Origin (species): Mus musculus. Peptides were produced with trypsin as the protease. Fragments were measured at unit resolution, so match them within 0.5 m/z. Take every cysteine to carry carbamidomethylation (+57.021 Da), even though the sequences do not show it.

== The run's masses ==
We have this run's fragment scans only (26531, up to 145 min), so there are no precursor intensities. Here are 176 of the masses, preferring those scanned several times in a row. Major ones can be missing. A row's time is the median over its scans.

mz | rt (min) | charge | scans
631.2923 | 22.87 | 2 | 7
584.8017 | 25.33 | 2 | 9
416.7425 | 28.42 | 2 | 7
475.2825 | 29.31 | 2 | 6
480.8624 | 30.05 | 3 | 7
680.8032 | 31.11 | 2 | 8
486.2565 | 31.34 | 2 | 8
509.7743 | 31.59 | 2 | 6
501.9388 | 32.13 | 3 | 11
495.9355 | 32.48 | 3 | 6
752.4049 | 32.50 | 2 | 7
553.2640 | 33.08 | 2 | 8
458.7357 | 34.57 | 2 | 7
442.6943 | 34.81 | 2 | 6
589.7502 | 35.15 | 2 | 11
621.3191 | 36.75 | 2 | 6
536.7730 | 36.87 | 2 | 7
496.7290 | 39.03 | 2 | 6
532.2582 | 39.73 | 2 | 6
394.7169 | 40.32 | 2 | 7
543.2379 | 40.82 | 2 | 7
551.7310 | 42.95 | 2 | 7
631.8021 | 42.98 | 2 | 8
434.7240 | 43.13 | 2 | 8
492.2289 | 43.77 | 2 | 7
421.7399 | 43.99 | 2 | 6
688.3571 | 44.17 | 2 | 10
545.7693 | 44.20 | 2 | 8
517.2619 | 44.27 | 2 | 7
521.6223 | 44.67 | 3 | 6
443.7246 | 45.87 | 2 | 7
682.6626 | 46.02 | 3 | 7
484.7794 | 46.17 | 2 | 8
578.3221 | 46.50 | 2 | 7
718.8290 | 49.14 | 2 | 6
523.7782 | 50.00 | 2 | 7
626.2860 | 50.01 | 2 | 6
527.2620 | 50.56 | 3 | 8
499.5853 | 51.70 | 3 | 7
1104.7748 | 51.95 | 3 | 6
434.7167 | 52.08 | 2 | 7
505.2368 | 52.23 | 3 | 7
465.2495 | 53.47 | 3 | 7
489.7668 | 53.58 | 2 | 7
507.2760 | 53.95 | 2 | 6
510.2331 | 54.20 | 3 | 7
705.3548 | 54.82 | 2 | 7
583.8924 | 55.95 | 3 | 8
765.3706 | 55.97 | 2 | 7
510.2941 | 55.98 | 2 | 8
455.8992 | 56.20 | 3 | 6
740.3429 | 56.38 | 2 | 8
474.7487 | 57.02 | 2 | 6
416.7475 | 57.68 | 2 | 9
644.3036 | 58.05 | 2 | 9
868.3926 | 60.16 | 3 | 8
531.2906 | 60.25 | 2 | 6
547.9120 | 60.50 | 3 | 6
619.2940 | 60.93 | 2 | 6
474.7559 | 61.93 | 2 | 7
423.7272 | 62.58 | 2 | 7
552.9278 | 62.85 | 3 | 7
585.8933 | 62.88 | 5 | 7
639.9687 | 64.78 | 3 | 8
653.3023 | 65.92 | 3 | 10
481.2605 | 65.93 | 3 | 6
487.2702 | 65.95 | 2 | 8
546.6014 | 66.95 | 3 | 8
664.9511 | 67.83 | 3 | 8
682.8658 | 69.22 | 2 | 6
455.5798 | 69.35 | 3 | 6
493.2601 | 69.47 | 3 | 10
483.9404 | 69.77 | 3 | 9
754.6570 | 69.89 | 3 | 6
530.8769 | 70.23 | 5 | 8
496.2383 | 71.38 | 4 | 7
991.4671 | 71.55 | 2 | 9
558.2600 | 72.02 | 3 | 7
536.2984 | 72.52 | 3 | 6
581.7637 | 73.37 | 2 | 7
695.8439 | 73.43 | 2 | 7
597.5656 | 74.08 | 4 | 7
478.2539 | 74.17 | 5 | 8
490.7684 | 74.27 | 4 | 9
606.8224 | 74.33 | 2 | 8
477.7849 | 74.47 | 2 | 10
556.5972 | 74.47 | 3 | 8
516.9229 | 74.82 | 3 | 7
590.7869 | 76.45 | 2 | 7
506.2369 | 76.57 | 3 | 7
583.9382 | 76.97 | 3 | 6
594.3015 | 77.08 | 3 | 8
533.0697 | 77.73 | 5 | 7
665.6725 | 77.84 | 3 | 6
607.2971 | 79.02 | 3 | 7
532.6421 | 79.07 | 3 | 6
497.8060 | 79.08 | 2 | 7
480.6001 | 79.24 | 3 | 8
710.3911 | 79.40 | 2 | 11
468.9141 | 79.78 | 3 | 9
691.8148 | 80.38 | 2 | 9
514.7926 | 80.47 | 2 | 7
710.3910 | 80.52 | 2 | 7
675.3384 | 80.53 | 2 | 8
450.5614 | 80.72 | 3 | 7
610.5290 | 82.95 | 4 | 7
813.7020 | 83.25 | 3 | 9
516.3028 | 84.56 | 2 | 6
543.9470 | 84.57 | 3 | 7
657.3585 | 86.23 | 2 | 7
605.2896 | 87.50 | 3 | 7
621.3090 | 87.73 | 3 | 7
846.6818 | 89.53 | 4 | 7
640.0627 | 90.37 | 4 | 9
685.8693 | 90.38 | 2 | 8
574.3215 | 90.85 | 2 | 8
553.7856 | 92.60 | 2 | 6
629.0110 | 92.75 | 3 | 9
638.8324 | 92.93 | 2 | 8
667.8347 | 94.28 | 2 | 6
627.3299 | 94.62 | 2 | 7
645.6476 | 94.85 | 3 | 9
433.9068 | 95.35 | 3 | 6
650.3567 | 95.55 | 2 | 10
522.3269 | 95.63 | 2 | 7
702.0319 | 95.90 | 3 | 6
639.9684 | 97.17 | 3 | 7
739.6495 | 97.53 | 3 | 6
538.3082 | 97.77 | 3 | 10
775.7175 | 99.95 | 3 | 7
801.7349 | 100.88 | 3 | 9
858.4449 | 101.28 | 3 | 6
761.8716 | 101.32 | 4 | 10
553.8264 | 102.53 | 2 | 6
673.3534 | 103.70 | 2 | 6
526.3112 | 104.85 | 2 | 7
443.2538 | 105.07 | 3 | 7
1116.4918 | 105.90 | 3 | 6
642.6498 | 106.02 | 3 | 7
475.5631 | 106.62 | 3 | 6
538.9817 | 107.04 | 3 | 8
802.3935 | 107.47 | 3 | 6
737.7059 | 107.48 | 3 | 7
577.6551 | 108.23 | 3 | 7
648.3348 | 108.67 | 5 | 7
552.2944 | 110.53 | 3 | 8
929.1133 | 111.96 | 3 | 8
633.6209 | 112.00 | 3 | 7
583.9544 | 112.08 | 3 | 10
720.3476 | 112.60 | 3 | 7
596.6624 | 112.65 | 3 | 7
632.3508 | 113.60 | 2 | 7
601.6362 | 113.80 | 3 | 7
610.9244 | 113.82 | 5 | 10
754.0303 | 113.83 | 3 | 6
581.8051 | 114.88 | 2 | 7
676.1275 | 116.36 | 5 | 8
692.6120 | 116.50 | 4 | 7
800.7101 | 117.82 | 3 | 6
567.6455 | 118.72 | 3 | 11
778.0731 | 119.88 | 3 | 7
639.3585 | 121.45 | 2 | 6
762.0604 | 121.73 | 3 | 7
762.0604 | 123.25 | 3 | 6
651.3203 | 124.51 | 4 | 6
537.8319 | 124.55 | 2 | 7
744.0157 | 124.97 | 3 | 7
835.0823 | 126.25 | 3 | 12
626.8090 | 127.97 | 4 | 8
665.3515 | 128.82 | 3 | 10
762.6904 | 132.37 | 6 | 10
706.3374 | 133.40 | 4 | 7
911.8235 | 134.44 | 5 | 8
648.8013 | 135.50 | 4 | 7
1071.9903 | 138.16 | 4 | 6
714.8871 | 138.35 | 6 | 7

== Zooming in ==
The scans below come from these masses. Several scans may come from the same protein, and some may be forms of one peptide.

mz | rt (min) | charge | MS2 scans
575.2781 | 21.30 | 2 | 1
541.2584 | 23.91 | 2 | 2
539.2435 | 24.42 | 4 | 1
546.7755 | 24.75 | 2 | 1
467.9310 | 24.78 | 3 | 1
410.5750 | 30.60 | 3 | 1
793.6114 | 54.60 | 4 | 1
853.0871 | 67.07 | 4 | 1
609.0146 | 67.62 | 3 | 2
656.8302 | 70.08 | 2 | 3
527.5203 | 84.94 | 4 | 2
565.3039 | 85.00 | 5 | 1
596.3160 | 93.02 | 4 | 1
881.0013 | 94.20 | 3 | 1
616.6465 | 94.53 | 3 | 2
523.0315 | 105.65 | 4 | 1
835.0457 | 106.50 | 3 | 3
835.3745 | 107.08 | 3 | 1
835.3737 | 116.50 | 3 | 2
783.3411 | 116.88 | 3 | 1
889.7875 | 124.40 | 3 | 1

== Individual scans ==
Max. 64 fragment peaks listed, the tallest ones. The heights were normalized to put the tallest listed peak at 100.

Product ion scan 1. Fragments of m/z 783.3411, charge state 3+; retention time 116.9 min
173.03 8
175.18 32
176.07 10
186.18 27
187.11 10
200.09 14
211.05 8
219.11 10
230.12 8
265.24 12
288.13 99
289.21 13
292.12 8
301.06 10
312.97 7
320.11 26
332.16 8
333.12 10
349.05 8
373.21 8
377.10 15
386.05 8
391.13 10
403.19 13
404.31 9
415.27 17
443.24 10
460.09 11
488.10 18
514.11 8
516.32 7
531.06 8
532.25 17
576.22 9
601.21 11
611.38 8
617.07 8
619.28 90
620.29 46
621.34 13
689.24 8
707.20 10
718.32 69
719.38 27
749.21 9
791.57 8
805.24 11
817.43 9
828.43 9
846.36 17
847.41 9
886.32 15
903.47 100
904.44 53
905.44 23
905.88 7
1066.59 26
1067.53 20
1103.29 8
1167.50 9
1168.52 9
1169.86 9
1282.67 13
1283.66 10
Sequence: GDFANANN(deam)FDNTYGQVSEDLR
Probability correct: 0.40
Also possible: GDFANAN(deam)NFDNTYGQVSEDLR (0.35); GDFANANNFDN(deam)TYGQVSEDLR (0.10)
Peak assignments (best match): y8 903.47, y2 288.13, y5 619.28, y6 718.32, y8 M+1 904.44, y5 M+1 620.29, y1 175.18, y6 M+1 719.38, y9 1066.59, b3 320.11, y9 M+1 1067.53, b5-NH3 488.10, y7 846.36, y4 532.25, y3 403.19, b8 805.24, b4 391.13, y7 M+1 847.41, y10 1167.50, b6 576.22, y7-H2O 828.43, a3 292.12, b4-H2O 373.21, b2 173.03, y4-H2O 514.11

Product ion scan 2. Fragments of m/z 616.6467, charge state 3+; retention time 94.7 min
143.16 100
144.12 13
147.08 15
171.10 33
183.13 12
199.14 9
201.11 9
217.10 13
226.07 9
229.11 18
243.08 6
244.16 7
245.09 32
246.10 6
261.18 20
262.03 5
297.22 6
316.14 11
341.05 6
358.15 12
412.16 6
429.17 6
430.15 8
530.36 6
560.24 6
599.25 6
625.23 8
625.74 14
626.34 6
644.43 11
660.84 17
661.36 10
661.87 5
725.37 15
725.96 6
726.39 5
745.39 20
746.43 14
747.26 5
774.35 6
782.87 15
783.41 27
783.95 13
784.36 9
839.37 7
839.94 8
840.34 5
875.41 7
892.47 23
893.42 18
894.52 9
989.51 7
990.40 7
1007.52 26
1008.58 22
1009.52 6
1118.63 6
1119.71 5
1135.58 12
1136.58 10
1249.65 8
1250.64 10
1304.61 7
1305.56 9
Sequence: GLIDEANQDFTNRINK
Probability correct: 0.99
Also possible: -
Peak assignments: a2 143.16, b2 171.10, y8 1007.52, y7 892.47, y6 745.39, y2 261.18, y11²⁺ 660.84, y13²⁺ 782.87, y12²⁺ 725.37, y1 147.08, y10²⁺ 625.74, y9 1135.58, y5 644.43, y9 M+1 1136.58, y10 1249.65, y2-NH3 244.16, y14²⁺ 839.37, y8-H2O 989.51, y7-NH3 875.41, b6 599.25, y2-H2O 243.08, b8-H2O²⁺ 412.16, y9-NH3 1118.63, y4 530.36, y9-NH3 M+1 1119.71

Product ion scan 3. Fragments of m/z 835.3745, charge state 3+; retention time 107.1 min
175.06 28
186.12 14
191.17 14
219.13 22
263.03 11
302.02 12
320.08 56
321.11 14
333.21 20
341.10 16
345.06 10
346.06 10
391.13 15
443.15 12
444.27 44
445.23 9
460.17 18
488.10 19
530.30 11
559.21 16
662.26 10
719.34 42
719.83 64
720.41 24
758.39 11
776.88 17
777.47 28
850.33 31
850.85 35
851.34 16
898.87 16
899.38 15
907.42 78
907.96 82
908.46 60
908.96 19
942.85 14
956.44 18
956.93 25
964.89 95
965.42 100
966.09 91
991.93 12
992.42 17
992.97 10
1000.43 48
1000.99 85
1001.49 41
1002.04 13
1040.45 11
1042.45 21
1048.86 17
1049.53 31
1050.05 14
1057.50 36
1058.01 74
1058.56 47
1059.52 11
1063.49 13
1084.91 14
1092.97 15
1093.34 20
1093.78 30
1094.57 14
Sequence: GDFANAN(deam)NFDNTYGQVSEDLRR
Probability correct: 0.45
Also possible: GDFANANN(deam)FDNTYGQVSEDLRR (0.25); GDFANANNFDN(deam)TYGQVSEDLRR (0.15)
Peak assignments (best match): y16²⁺ 965.42, y15²⁺ 907.42, y12²⁺ 719.83, b3 320.08, y17²⁺ 1000.43, y3 444.27, y18²⁺ 1057.50, y14²⁺ 850.85, y1 175.06, y9-NH3 1042.45, y19²⁺ 1093.34, b5-NH3 488.10, y13²⁺ 776.88, y4 559.21, b4 391.13, b3-H2O 302.02, y6-NH3 758.39, y9²⁺ 530.30, y11²⁺ 662.26, y3 M+1 445.23

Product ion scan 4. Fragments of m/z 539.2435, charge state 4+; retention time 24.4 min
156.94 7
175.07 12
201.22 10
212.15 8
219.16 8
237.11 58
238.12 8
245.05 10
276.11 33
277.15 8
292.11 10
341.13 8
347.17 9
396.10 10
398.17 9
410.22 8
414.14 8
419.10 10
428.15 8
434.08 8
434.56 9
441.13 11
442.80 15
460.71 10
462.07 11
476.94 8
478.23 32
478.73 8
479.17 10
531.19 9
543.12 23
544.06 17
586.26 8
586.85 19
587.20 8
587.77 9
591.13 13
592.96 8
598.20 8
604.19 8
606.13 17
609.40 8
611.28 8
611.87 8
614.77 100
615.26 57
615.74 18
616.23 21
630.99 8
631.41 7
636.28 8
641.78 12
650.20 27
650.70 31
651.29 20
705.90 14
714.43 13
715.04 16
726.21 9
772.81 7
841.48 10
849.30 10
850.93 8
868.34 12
Sequence: TYKM(ox)ADEAGSEAHREGETR
Probability correct: 0.99
Also possible: -
Peak assignments: y11²⁺ 614.77, a2 237.11, y2 276.11, y8²⁺ 478.23, y12²⁺ 650.70, y9²⁺ 543.12, y13²⁺ 715.04, y7²⁺ 442.80, y5 591.13, y1 175.07, y4 462.07, b6 726.21, y10²⁺ 586.26, b5 611.28, y11³⁺ 410.22, y1-H2O 156.94

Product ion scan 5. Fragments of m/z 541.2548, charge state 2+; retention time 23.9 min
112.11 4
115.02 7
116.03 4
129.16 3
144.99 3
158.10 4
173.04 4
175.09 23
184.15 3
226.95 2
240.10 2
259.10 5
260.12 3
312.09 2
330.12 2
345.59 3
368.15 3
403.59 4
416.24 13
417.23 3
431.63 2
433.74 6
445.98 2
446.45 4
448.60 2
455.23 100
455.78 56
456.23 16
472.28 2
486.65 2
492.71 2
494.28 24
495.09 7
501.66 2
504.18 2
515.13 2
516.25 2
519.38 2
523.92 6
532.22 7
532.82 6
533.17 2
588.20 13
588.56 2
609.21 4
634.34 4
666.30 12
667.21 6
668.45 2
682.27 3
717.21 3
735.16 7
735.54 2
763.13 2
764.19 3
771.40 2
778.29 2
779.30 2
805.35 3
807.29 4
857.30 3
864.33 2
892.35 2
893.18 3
Sequence: GDSRGDFATR
Probability correct: 0.99
Also possible: -
Peak assignments: y8²⁺ 455.23, y4 494.28, y1 175.09, b6 588.20, b4 416.24, y6 666.30, y4 M+1 495.09, y6 M+1 667.21, y2-NH3 259.10, y1-NH3 158.10, b2 173.04, y5 609.21, b4 M+1 417.23, a2 144.99, b7-H2O 717.21, y7-NH3 805.35, y3-NH3 330.12, a8 778.29

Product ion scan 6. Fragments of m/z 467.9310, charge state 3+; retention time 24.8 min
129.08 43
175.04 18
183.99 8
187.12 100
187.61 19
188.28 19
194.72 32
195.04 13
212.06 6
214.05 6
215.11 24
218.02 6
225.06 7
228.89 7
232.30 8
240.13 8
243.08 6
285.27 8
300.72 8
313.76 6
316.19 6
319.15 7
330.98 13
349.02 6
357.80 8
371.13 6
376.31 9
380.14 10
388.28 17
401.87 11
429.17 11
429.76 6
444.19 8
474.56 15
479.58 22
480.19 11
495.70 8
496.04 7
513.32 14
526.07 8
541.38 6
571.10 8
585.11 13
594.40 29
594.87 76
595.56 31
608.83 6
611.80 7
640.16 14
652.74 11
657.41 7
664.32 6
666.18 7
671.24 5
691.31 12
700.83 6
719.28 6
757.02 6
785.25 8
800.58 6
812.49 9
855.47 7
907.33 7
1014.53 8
Sequence: TITKTVTGPDGRR
Probability correct: 0.99
Also possible: -
Peak assignments: a2 187.12, y3²⁺ 194.72, y11²⁺ 594.40, b2 215.11, y9²⁺ 479.58, y1 175.04, y3 388.28, y2 330.98, b8²⁺ 401.87, y8²⁺ 429.17, y7²⁺ 380.14, b10 1014.53, y5²⁺ 300.72, b4 444.19, y6 657.41, b3 316.19

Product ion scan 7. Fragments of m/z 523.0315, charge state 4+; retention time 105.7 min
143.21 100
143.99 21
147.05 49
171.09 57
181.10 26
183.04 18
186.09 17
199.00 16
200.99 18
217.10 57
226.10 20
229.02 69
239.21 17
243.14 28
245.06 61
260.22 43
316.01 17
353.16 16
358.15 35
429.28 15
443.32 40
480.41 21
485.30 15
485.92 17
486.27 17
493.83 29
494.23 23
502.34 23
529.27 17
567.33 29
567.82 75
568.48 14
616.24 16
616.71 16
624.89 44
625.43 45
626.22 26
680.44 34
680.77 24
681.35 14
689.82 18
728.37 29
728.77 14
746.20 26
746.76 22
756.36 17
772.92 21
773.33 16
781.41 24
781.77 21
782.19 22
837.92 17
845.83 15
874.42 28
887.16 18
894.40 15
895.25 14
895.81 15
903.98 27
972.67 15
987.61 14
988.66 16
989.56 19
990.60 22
Against scan 2, the neutral mass is about 241.18 Da heavier. Shared peaks include that scan's b2 and y1. Shifted by that mass, divided by the ion's charge: that scan's y2 to 502.34 (y4 here), y10²⁺ to 746.20 (y12²⁺ here), y11²⁺ to 781.41 (y13²⁺ here), y12²⁺ to 845.83 (y14²⁺ here).
Sequence: GLIDEANQDFTNRINKLK
Probability correct: 0.99
Also possible: -
Peak assignments: a2 143.21, y9²⁺ 567.82, b2 171.09, y1 147.05, y10²⁺ 624.89, y2 260.22, y7²⁺ 443.32, y8²⁺ 493.83, y12²⁺ 746.20, y13²⁺ 781.41, y4 502.34, y4-NH3 485.30, y14²⁺ 845.83

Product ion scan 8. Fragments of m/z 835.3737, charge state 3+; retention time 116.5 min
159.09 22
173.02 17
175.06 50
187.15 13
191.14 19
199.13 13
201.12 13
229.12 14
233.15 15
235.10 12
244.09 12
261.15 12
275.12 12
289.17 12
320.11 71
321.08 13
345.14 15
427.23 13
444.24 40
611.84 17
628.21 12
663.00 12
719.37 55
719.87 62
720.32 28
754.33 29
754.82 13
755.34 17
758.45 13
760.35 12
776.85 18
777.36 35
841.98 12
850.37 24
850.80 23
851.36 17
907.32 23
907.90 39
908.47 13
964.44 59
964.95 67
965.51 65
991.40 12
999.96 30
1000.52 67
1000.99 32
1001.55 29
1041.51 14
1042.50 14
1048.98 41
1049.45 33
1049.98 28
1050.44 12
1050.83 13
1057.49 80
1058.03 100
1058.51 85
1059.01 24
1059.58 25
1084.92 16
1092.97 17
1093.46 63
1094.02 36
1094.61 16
Sequence: GDFANANN(deam)FDNTYGQVSEDLRR
Probability correct: 0.45
Also possible: GDFANAN(deam)NFDNTYGQVSEDLRR (0.20); GDFANANNFDN(deam)TYGQVSEDLRR (0.15); GDFAN(deam)ANNFDNTYGQVSEDLRR (0.10)
Peak assignments (best match): y18²⁺ 1057.49, b3 320.11, y16²⁺ 964.95, y17²⁺ 1000.52, y19²⁺ 1093.46, y12²⁺ 719.37, y1 175.06, y3 444.24, y15²⁺ 907.90, y13²⁺ 777.36, y14²⁺ 850.37, y10²⁺ 611.84, b2 173.02, y9-NH3 1042.50, y9-H2O 1041.51, y6-NH3 758.45, y3-NH3 427.23

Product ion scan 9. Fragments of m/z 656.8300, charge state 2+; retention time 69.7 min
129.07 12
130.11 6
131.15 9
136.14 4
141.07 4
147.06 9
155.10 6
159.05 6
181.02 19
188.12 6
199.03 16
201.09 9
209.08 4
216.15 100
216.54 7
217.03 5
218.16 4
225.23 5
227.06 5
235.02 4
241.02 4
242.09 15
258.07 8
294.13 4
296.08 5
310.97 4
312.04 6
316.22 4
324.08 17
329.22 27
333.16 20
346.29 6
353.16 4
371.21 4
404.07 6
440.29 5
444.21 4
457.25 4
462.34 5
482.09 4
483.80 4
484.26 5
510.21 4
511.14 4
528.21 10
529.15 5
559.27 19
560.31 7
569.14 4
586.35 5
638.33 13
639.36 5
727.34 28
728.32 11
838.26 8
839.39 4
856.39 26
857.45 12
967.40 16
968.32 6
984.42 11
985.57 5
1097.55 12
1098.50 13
Sequence: SQLQEAPPEWK
Probability correct: 0.99
Also possible: -
Peak assignments: b2 216.15, y6 727.34, b3 329.22, y7 856.39, y2 333.16, y4 559.27, b2-NH3 199.03, y8-NH3 967.40, y5-H2O 638.33, y7 M+1 857.45, y1-H2O 129.07, y9 1097.55, y6 M+1 728.32, y8 984.42, y1 147.06, y4 M+1 560.31, a2 188.12, b3-NH3 312.04, immonium W 159.05, y8-NH3 M+1 968.32, y3 462.34, y8 M+1 985.57, b5 586.35, b4-NH3 440.29, b5-NH3 569.14, y2-NH3 316.22, b4 457.25, y3-H2O 444.21

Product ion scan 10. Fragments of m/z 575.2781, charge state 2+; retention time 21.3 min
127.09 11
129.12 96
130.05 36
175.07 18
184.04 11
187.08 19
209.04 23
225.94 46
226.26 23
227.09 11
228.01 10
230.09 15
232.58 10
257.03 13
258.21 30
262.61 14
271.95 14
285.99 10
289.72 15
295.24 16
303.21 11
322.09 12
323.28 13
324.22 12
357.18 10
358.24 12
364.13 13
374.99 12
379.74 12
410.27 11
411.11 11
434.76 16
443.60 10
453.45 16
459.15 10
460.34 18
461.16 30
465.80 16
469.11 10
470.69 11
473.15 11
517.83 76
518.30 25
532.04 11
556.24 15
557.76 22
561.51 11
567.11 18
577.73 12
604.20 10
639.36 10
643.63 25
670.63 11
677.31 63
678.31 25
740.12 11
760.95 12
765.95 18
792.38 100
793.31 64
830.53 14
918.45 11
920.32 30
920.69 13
Sequence: NN(deam)KDSNSLTR
Probability correct: 0.55
Also possible: N(deam)NKDSNSLTR (0.45)
Peak assignments (best match): y7 792.38, y7 M+1 793.31, y6 677.31, y8 920.32, y9²⁺ 518.30, y6 M+1 678.31, y1 175.07, b2 230.09, b3 358.24, b4 473.15

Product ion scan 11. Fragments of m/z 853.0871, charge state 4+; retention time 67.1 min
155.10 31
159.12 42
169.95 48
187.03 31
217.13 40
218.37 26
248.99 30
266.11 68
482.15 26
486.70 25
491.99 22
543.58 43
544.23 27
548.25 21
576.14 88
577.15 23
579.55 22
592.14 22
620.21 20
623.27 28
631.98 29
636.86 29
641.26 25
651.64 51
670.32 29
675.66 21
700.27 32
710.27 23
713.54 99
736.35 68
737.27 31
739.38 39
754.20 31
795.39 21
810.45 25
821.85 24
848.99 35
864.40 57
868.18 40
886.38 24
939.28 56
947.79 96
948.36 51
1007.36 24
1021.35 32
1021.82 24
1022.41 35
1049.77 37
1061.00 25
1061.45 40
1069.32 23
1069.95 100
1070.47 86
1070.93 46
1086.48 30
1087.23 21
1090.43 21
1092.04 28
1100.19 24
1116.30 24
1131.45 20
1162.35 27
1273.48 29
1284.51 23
Sequence: HQSQCKDSDWPFCSDDDWNHKCPSGCR
Probability correct: 0.90
Also possible: -
Peak assignments: y17³⁺ 713.54, y15²⁺ 947.79, y5 576.14, y6 736.35, b2 266.11, y7 864.40, immonium W 159.12, y16²⁺ 1021.35, y6 M+1 737.27, b9 1086.48, b10²⁺ 636.86, y15³⁺ 631.98, b20²⁺ 1273.48, b5-H2O 623.27, y18²⁺ 1162.35, b8²⁺ 486.70, b5 641.26, y5 M+1 577.15, y10-NH3 1284.51, y17²⁺ or b9-NH3 1069.32

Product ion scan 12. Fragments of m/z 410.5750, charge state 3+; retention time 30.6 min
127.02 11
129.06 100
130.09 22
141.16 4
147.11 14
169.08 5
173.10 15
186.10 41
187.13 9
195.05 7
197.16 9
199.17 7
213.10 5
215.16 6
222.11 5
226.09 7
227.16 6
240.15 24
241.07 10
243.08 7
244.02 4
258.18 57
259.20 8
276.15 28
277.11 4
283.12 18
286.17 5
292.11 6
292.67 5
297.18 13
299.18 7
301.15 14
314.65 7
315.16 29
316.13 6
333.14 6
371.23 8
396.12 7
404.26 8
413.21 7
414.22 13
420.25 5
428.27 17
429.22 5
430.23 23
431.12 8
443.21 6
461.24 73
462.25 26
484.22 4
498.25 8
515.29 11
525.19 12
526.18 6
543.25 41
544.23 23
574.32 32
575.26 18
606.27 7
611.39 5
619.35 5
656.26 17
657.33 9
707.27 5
Sequence: GDKELLIGKEK
Probability correct: 0.99
Also possible: -
Peak assignments: y1-H2O 129.06, y4 461.24, y2-H2O 258.18, b5 543.25, y5 574.32, y2 276.15, y4 M+1 462.25, b4 430.23, b3-H2O 283.12, b6 656.26, b2 173.10, y1 147.11, b3 301.15, b8²⁺ 414.22, b6 M+1 657.33, b4 M+1 431.12, y3 404.26, b4-NH3 413.21, y4-H2O 443.21

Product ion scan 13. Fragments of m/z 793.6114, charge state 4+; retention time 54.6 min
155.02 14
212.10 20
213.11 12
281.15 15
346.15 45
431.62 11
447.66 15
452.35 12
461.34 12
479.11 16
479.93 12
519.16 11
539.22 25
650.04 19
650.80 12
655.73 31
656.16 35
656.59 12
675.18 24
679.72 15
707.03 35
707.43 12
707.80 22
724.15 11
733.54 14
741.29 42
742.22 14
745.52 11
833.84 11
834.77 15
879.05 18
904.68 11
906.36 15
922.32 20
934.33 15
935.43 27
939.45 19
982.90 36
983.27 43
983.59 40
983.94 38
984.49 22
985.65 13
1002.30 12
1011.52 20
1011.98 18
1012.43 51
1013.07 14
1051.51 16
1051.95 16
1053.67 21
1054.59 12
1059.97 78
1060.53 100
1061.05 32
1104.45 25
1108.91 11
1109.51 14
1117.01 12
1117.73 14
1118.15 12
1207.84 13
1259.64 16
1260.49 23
Sequence: GPGSKAENPTNPGPGGSGYWRPGNSGSGSDGNR
Probability correct: 0.90
Also possible: -
Peak assignments: y22²⁺ 1059.97, y3 346.15, y20²⁺ 983.27, b8 741.29, y22³⁺ 707.03, y20³⁺ 655.73, y12 1104.45, y13 1260.49, b3 212.10, y21²⁺ 1011.52, b10 939.45, y18²⁺ 906.36, y19²⁺ 934.33, b4-H2O 281.15, b2 155.02, b8 M+1 742.22, y4 or b10-H2O²⁺ 461.34, y23²⁺ 1117.01, y16²⁺ 833.84, b29³⁺ 904.68

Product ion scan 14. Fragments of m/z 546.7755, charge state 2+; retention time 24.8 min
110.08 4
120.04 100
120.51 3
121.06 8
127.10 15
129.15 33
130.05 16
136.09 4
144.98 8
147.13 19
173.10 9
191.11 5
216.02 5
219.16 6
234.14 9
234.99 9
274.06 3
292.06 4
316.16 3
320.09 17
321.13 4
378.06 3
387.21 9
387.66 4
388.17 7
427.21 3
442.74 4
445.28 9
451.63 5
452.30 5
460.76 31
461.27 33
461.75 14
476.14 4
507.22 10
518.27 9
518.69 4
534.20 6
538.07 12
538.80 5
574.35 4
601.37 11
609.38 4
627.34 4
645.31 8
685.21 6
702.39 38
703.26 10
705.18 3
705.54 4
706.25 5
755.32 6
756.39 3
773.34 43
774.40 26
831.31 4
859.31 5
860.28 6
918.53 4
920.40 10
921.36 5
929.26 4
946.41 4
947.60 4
Sequence: GDFATRGPGSK
Probability correct: 0.99
Also possible: -
Peak assignments: immonium F 120.04, y8 773.34, y7 702.39, y1-H2O 129.15, y9²⁺ 460.76, y8 M+1 774.40, y1 147.13, b3 320.09, precursor-H2O²⁺ 538.07, y6 601.37, y9 920.40, y7 M+1 703.26, y8²⁺ 387.21, b2 173.10, y2 234.14, y5 445.28, y10²⁺ 518.27, a2 144.98, y8-H2O 755.32, y9 M+1 921.36, a3 292.06, b10 946.41, y5-H2O 427.21, y3-NH3 274.06

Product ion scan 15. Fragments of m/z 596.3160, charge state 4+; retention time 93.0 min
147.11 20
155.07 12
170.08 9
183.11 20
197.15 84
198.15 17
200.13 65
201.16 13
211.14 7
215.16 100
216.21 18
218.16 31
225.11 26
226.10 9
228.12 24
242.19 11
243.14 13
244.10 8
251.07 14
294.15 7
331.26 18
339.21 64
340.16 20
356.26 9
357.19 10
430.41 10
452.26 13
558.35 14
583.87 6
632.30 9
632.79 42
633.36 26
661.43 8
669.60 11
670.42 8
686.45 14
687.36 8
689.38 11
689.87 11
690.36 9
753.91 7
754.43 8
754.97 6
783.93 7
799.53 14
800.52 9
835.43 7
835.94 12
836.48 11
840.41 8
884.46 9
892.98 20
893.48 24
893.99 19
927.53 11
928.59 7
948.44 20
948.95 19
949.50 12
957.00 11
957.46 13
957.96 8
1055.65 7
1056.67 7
Sequence: EINLQDYEGHQKQLQQVIAK
Probability correct: 0.99
Also possible: -
Peak assignments: a2 215.16, y2-H2O 200.13, b3-H2O 339.21, y2 218.16, b2-H2O 225.11, y15²⁺ 892.98, y1 147.11, y3 331.26, y5 558.35, y7 799.53, y6 686.45, b4-H2O 452.26, b2 243.14, y14²⁺ 835.94, y12²⁺ 689.87, y8 927.53, y16²⁺ 957.00, y4 430.41, b3 357.19, y7 M+1 800.52, y6 M+1 687.36, y9 1055.65, y13²⁺ 753.91, y8 M+1 928.59

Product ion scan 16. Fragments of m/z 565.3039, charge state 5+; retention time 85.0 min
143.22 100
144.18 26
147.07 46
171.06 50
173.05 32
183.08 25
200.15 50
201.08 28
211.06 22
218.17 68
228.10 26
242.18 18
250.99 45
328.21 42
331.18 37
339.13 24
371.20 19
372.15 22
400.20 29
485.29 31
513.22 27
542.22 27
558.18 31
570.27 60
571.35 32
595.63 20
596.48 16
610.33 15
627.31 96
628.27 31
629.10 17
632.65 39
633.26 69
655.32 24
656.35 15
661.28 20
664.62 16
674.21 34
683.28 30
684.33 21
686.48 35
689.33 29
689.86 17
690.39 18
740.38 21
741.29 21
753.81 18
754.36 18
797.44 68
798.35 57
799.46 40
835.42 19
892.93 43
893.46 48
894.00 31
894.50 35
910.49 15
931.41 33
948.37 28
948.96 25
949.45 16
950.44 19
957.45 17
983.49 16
Relative to scan 15, this peptide measures about 440.25 Da heavier. The peaks in common include that scan's y2, y3, y5, y6, y7, y13²⁺, y15²⁺ and y16²⁺. Moved by the same mass: scan 15's b2 to 683.28 (b6 here), b3 to 797.44 (b7 here).
Sequence: AVNREINLQDYEGHQKQLQQVIAK
Probability correct: 0.99
Also possible: -
Peak assignments: a2 or b3²⁺ 143.22, b7 797.44, y2 218.17, b5 570.27, b2 171.06, y2-H2O 200.15, y1 147.07, y15²⁺ 892.93, y7 799.46, y3 331.18, y6 686.48, y5 558.18, b6 683.28, y7²⁺ 400.20, y12²⁺ 689.33, a5 542.22, a6 655.32, y15³⁺ 595.63, y14²⁺ 835.42, y13²⁺ 753.81, y16²⁺ 957.45, b8 910.49

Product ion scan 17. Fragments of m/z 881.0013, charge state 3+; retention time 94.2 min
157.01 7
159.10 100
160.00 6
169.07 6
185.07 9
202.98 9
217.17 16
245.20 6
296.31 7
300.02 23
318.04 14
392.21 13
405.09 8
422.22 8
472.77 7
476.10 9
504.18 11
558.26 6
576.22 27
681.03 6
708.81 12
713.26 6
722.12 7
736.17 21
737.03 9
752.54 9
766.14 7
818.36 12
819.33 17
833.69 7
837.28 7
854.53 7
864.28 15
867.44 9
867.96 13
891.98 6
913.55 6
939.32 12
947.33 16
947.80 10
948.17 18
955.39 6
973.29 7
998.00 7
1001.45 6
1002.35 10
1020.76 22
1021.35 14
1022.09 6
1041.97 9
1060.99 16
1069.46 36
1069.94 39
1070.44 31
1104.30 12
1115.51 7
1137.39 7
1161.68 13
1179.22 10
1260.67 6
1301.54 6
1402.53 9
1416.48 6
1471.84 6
Compared with scan 11, this peptide measures about 768.34 Da lighter. The peaks in common include scan 11's y5, y6, y7, y15²⁺ and y17³⁺. Shifted by that mass: scan 11's b9 to 318.04 (b3 here).
Sequence: DSDWPFCSDDDWNHKCPSGCR
Probability correct: 0.99
Also possible: -
Peak assignments: immonium W 159.10, y17²⁺ 1069.46, y5 576.22, b3-H2O 300.02, y16²⁺ 1020.76, y6 736.17, y15²⁺ 947.33, y7 864.28, b3 318.04, y3 392.21, y11²⁺ 708.81, b4 504.18, b2-H2O 185.07, y14²⁺ 867.44, a4 476.10, b2 202.98, y6 M+1 737.03, y1-H2O 157.01, y9 1115.51, y12²⁺ 766.14, y17³⁺ 713.26, y11 1416.48, y10 1301.54, y16³⁺ 681.03, y8 1001.45

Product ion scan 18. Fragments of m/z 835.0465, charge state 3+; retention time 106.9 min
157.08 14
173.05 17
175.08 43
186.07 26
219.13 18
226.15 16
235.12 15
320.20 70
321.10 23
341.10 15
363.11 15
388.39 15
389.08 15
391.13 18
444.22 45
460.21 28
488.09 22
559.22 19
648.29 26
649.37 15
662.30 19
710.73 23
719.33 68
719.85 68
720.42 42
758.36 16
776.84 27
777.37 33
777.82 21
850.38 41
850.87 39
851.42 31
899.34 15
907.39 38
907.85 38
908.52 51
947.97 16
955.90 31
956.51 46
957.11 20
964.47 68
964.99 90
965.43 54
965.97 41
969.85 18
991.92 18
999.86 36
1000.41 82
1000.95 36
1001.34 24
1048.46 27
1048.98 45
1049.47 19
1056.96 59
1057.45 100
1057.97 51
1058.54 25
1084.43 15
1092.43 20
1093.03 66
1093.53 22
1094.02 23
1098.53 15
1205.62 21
Sequence: GDFANANNFDNTYGQVSEDLRR
Probability correct: 0.99
Also possible: -
Peak assignments: y18²⁺ 1057.45, y17²⁺ 1000.41, b3 320.20, y16²⁺ 964.47, y12²⁺ 719.85, b17²⁺ 908.52, y3 444.22, y1 175.08, y14²⁺ 850.38, y15²⁺ 907.85, y13²⁺ 777.37, b5-NH3 488.09, y10-NH3 1205.62, y19²⁺ 1092.43, y4 559.22, y11²⁺ or a7 662.30, b4 391.13, b2 173.05, y6-NH3 758.36, a4 363.11, y6²⁺ 388.39, y1-H2O 157.08

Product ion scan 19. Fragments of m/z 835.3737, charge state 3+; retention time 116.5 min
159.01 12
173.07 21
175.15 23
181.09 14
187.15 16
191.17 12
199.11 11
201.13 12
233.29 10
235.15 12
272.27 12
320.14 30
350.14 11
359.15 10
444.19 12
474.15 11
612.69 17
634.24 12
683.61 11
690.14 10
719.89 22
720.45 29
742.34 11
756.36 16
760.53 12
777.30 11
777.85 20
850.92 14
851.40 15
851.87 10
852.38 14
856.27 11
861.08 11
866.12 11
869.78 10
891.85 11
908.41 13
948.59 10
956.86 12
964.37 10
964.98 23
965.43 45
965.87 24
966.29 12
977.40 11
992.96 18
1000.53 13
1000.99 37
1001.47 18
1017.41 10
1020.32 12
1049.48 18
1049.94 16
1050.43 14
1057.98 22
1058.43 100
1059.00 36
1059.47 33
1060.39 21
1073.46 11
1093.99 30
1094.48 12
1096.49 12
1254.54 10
Against scan 18, this peptide measures about 0.98 Da heavier. Shared peaks include scan 18's b2, b3, y1, y3, y12²⁺, y13²⁺ and y17²⁺.
Sequence: GDFANANNFDN(deam)TYGQVSEDLRR
Probability correct: 0.55
Also possible: GDFANANNFDNTYGQ(deam)VSEDLRR (0.40)
Peak assignments (best match): y16²⁺ 965.43, b3 320.14, y1 175.15, y12²⁺ 719.89, b2 173.07, y14²⁺ 850.92, y17²⁺ 1000.53, y3 444.19, y13²⁺ 777.30, b7 690.14

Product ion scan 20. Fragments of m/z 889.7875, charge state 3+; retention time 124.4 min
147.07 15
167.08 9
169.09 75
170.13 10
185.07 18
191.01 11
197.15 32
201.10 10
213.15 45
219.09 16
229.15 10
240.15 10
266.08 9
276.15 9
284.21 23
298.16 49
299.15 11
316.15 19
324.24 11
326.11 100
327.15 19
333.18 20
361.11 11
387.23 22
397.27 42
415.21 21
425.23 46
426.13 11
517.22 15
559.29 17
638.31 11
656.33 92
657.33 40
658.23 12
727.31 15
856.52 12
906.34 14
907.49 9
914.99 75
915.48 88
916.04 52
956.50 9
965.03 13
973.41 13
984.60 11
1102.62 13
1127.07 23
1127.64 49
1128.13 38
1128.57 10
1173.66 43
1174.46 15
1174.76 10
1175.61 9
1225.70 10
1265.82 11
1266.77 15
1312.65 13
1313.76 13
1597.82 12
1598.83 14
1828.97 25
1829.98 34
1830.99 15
Relative to scan 9, the neutral mass is about 1354.70 Da heavier. Recurring here: scan 9's y1, y2, y4, y6, y7 and y8.
Sequence: MSPVPDLVPGSFKSQLQEAPPEWK
Probability correct: 0.99
Also possible: -
Peak assignments: y5 656.33, y16²⁺ 914.99, b3-H2O 298.16, b4-H2O 397.27, y5 M+1 657.33, y16 M+1 1829.98, y16 1828.97, y20²⁺ 1127.07, a4 387.23, b4 415.21, y2 333.18, b3 316.15, y4 559.29, b2 219.09, y6 727.31, y1 147.07, y11 1312.65, y11 M+1 1313.76, y7 856.52, a2 191.01, y8 984.60, y5-H2O 638.31, b2-H2O 201.10, y2²⁺ 167.08

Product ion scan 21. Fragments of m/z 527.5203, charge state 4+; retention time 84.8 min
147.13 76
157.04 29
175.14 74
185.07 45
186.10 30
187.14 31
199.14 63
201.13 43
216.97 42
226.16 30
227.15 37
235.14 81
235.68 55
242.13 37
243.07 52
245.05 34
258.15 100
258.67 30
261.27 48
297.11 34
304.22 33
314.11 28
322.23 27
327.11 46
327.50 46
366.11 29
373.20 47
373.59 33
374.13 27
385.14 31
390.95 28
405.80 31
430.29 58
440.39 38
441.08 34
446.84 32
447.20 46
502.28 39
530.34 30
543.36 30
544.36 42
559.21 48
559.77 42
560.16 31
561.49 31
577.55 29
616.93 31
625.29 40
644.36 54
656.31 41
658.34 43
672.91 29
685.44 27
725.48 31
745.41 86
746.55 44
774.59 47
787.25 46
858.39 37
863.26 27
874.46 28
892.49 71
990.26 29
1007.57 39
Compared with scan 2, this peptide measures about 259.13 Da heavier. Shared peaks include scan 2's y2, y4, y5, y6, y7, y8, y10²⁺ and y12²⁺. Shifted by that mass: that scan's b2 to 430.29 (b4 here), b6 to 858.39 (b8 here).
Sequence: MKGLIDEANQDFTNRINK
Probability correct: 0.99
Also possible: -
Peak assignments: y6 745.41, y1 147.13, y7 892.49, b4 430.29, y5 644.36, y2 261.27, y6 M+1 746.55, b6 658.34, y10²⁺ 625.29, y8 1007.57, b2-H2O 242.13, b8 858.39, y12²⁺ 725.48, b5 543.36, y4 530.34, b12-H2O²⁺ 672.91, y7-H2O 874.46

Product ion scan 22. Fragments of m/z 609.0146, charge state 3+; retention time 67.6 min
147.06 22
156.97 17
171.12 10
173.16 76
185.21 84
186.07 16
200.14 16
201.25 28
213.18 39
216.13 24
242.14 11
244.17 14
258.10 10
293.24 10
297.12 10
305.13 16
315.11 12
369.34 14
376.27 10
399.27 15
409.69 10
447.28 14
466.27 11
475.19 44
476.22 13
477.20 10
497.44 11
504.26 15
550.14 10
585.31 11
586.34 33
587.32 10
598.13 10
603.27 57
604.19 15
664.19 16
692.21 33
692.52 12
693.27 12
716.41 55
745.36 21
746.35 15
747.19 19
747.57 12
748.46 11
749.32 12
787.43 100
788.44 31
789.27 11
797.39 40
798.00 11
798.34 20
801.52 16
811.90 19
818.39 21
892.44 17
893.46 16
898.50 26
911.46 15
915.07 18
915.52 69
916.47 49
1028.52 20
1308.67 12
Sequence: VIEKAQQIQALQSNVR
Probability correct: 0.90
Also possible: -
Peak assignments: y7 787.43, a2 185.21, y8 915.52, y5 603.27, y6 716.41, y8 M+1 916.47, y4 475.19, b7 797.39, b2 213.18, y7 M+1 788.44, y9 1028.52, b8-H2O 892.44, y5 M+1 604.19, b7²⁺ 399.27, y4 M+1 476.22, y5-H2O 585.31, y14-H2O²⁺ 798.00

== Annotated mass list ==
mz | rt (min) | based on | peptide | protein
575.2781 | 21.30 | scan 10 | NN(deam)KDSNSLTR (site uncertain) | Fga
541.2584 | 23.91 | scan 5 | GDSRGDFATR | Fga
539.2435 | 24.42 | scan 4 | TYKM(ox)ADEAGSEAHREGETR | Fga
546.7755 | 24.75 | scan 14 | GDFATRGPGSK | Fga
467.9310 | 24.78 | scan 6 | TITKTVTGPDGRR | Fga
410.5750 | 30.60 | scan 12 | GDKELLIGKEK | Fga
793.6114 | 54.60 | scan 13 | GPGSKAENPTNPGPGGSGYWRPGNSGSGSDGNR | Fga
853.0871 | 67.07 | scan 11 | HQSQCKDSDWPFCSDDDWNHKCPSGCR | Fga
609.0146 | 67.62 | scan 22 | VIEKAQQIQALQSNVR | Fga
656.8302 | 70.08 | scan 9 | SQLQEAPPEWK | Fga
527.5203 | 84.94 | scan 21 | MKGLIDEANQDFTNRINK | Fga
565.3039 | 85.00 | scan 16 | AVNREINLQDYEGHQKQLQQVIAK | Fga
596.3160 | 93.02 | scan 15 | EINLQDYEGHQKQLQQVIAK | Fga
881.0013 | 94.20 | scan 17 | DSDWPFCSDDDWNHKCPSGCR | Fga
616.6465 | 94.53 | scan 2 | GLIDEANQDFTNRINK | Fga
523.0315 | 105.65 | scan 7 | GLIDEANQDFTNRINKLK | Fga
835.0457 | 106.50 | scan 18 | GDFANANNFDNTYGQVSEDLRR | Fga
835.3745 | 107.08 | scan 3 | GDFANAN(deam)NFDNTYGQVSEDLRR (site uncertain) | Fga
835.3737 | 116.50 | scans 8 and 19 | GDFANANNFDN(deam)TYGQVSEDLRR (site uncertain) | Fga
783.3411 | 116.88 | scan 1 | GDFANANN(deam)FDNTYGQVSEDLR (site uncertain) | Fga
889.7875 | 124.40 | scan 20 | MSPVPDLVPGSFKSQLQEAPPEWK | Fga

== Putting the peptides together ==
- Scans 1, 2, 3, 4, 5, 6, 7, 8, 9, 10, 11, 12, 13, 14, 15, 16, 17, 18, 19, 20, 21 and 22: 19 peptides of Fibrinogen alpha chain (Fga, E9PV24). These scans cover residues 44-90, 99-108, 116-137, 146-161, 188-211, 227-250, 281-323, 385-395, 411-423 and 522-540 of its 789 residues.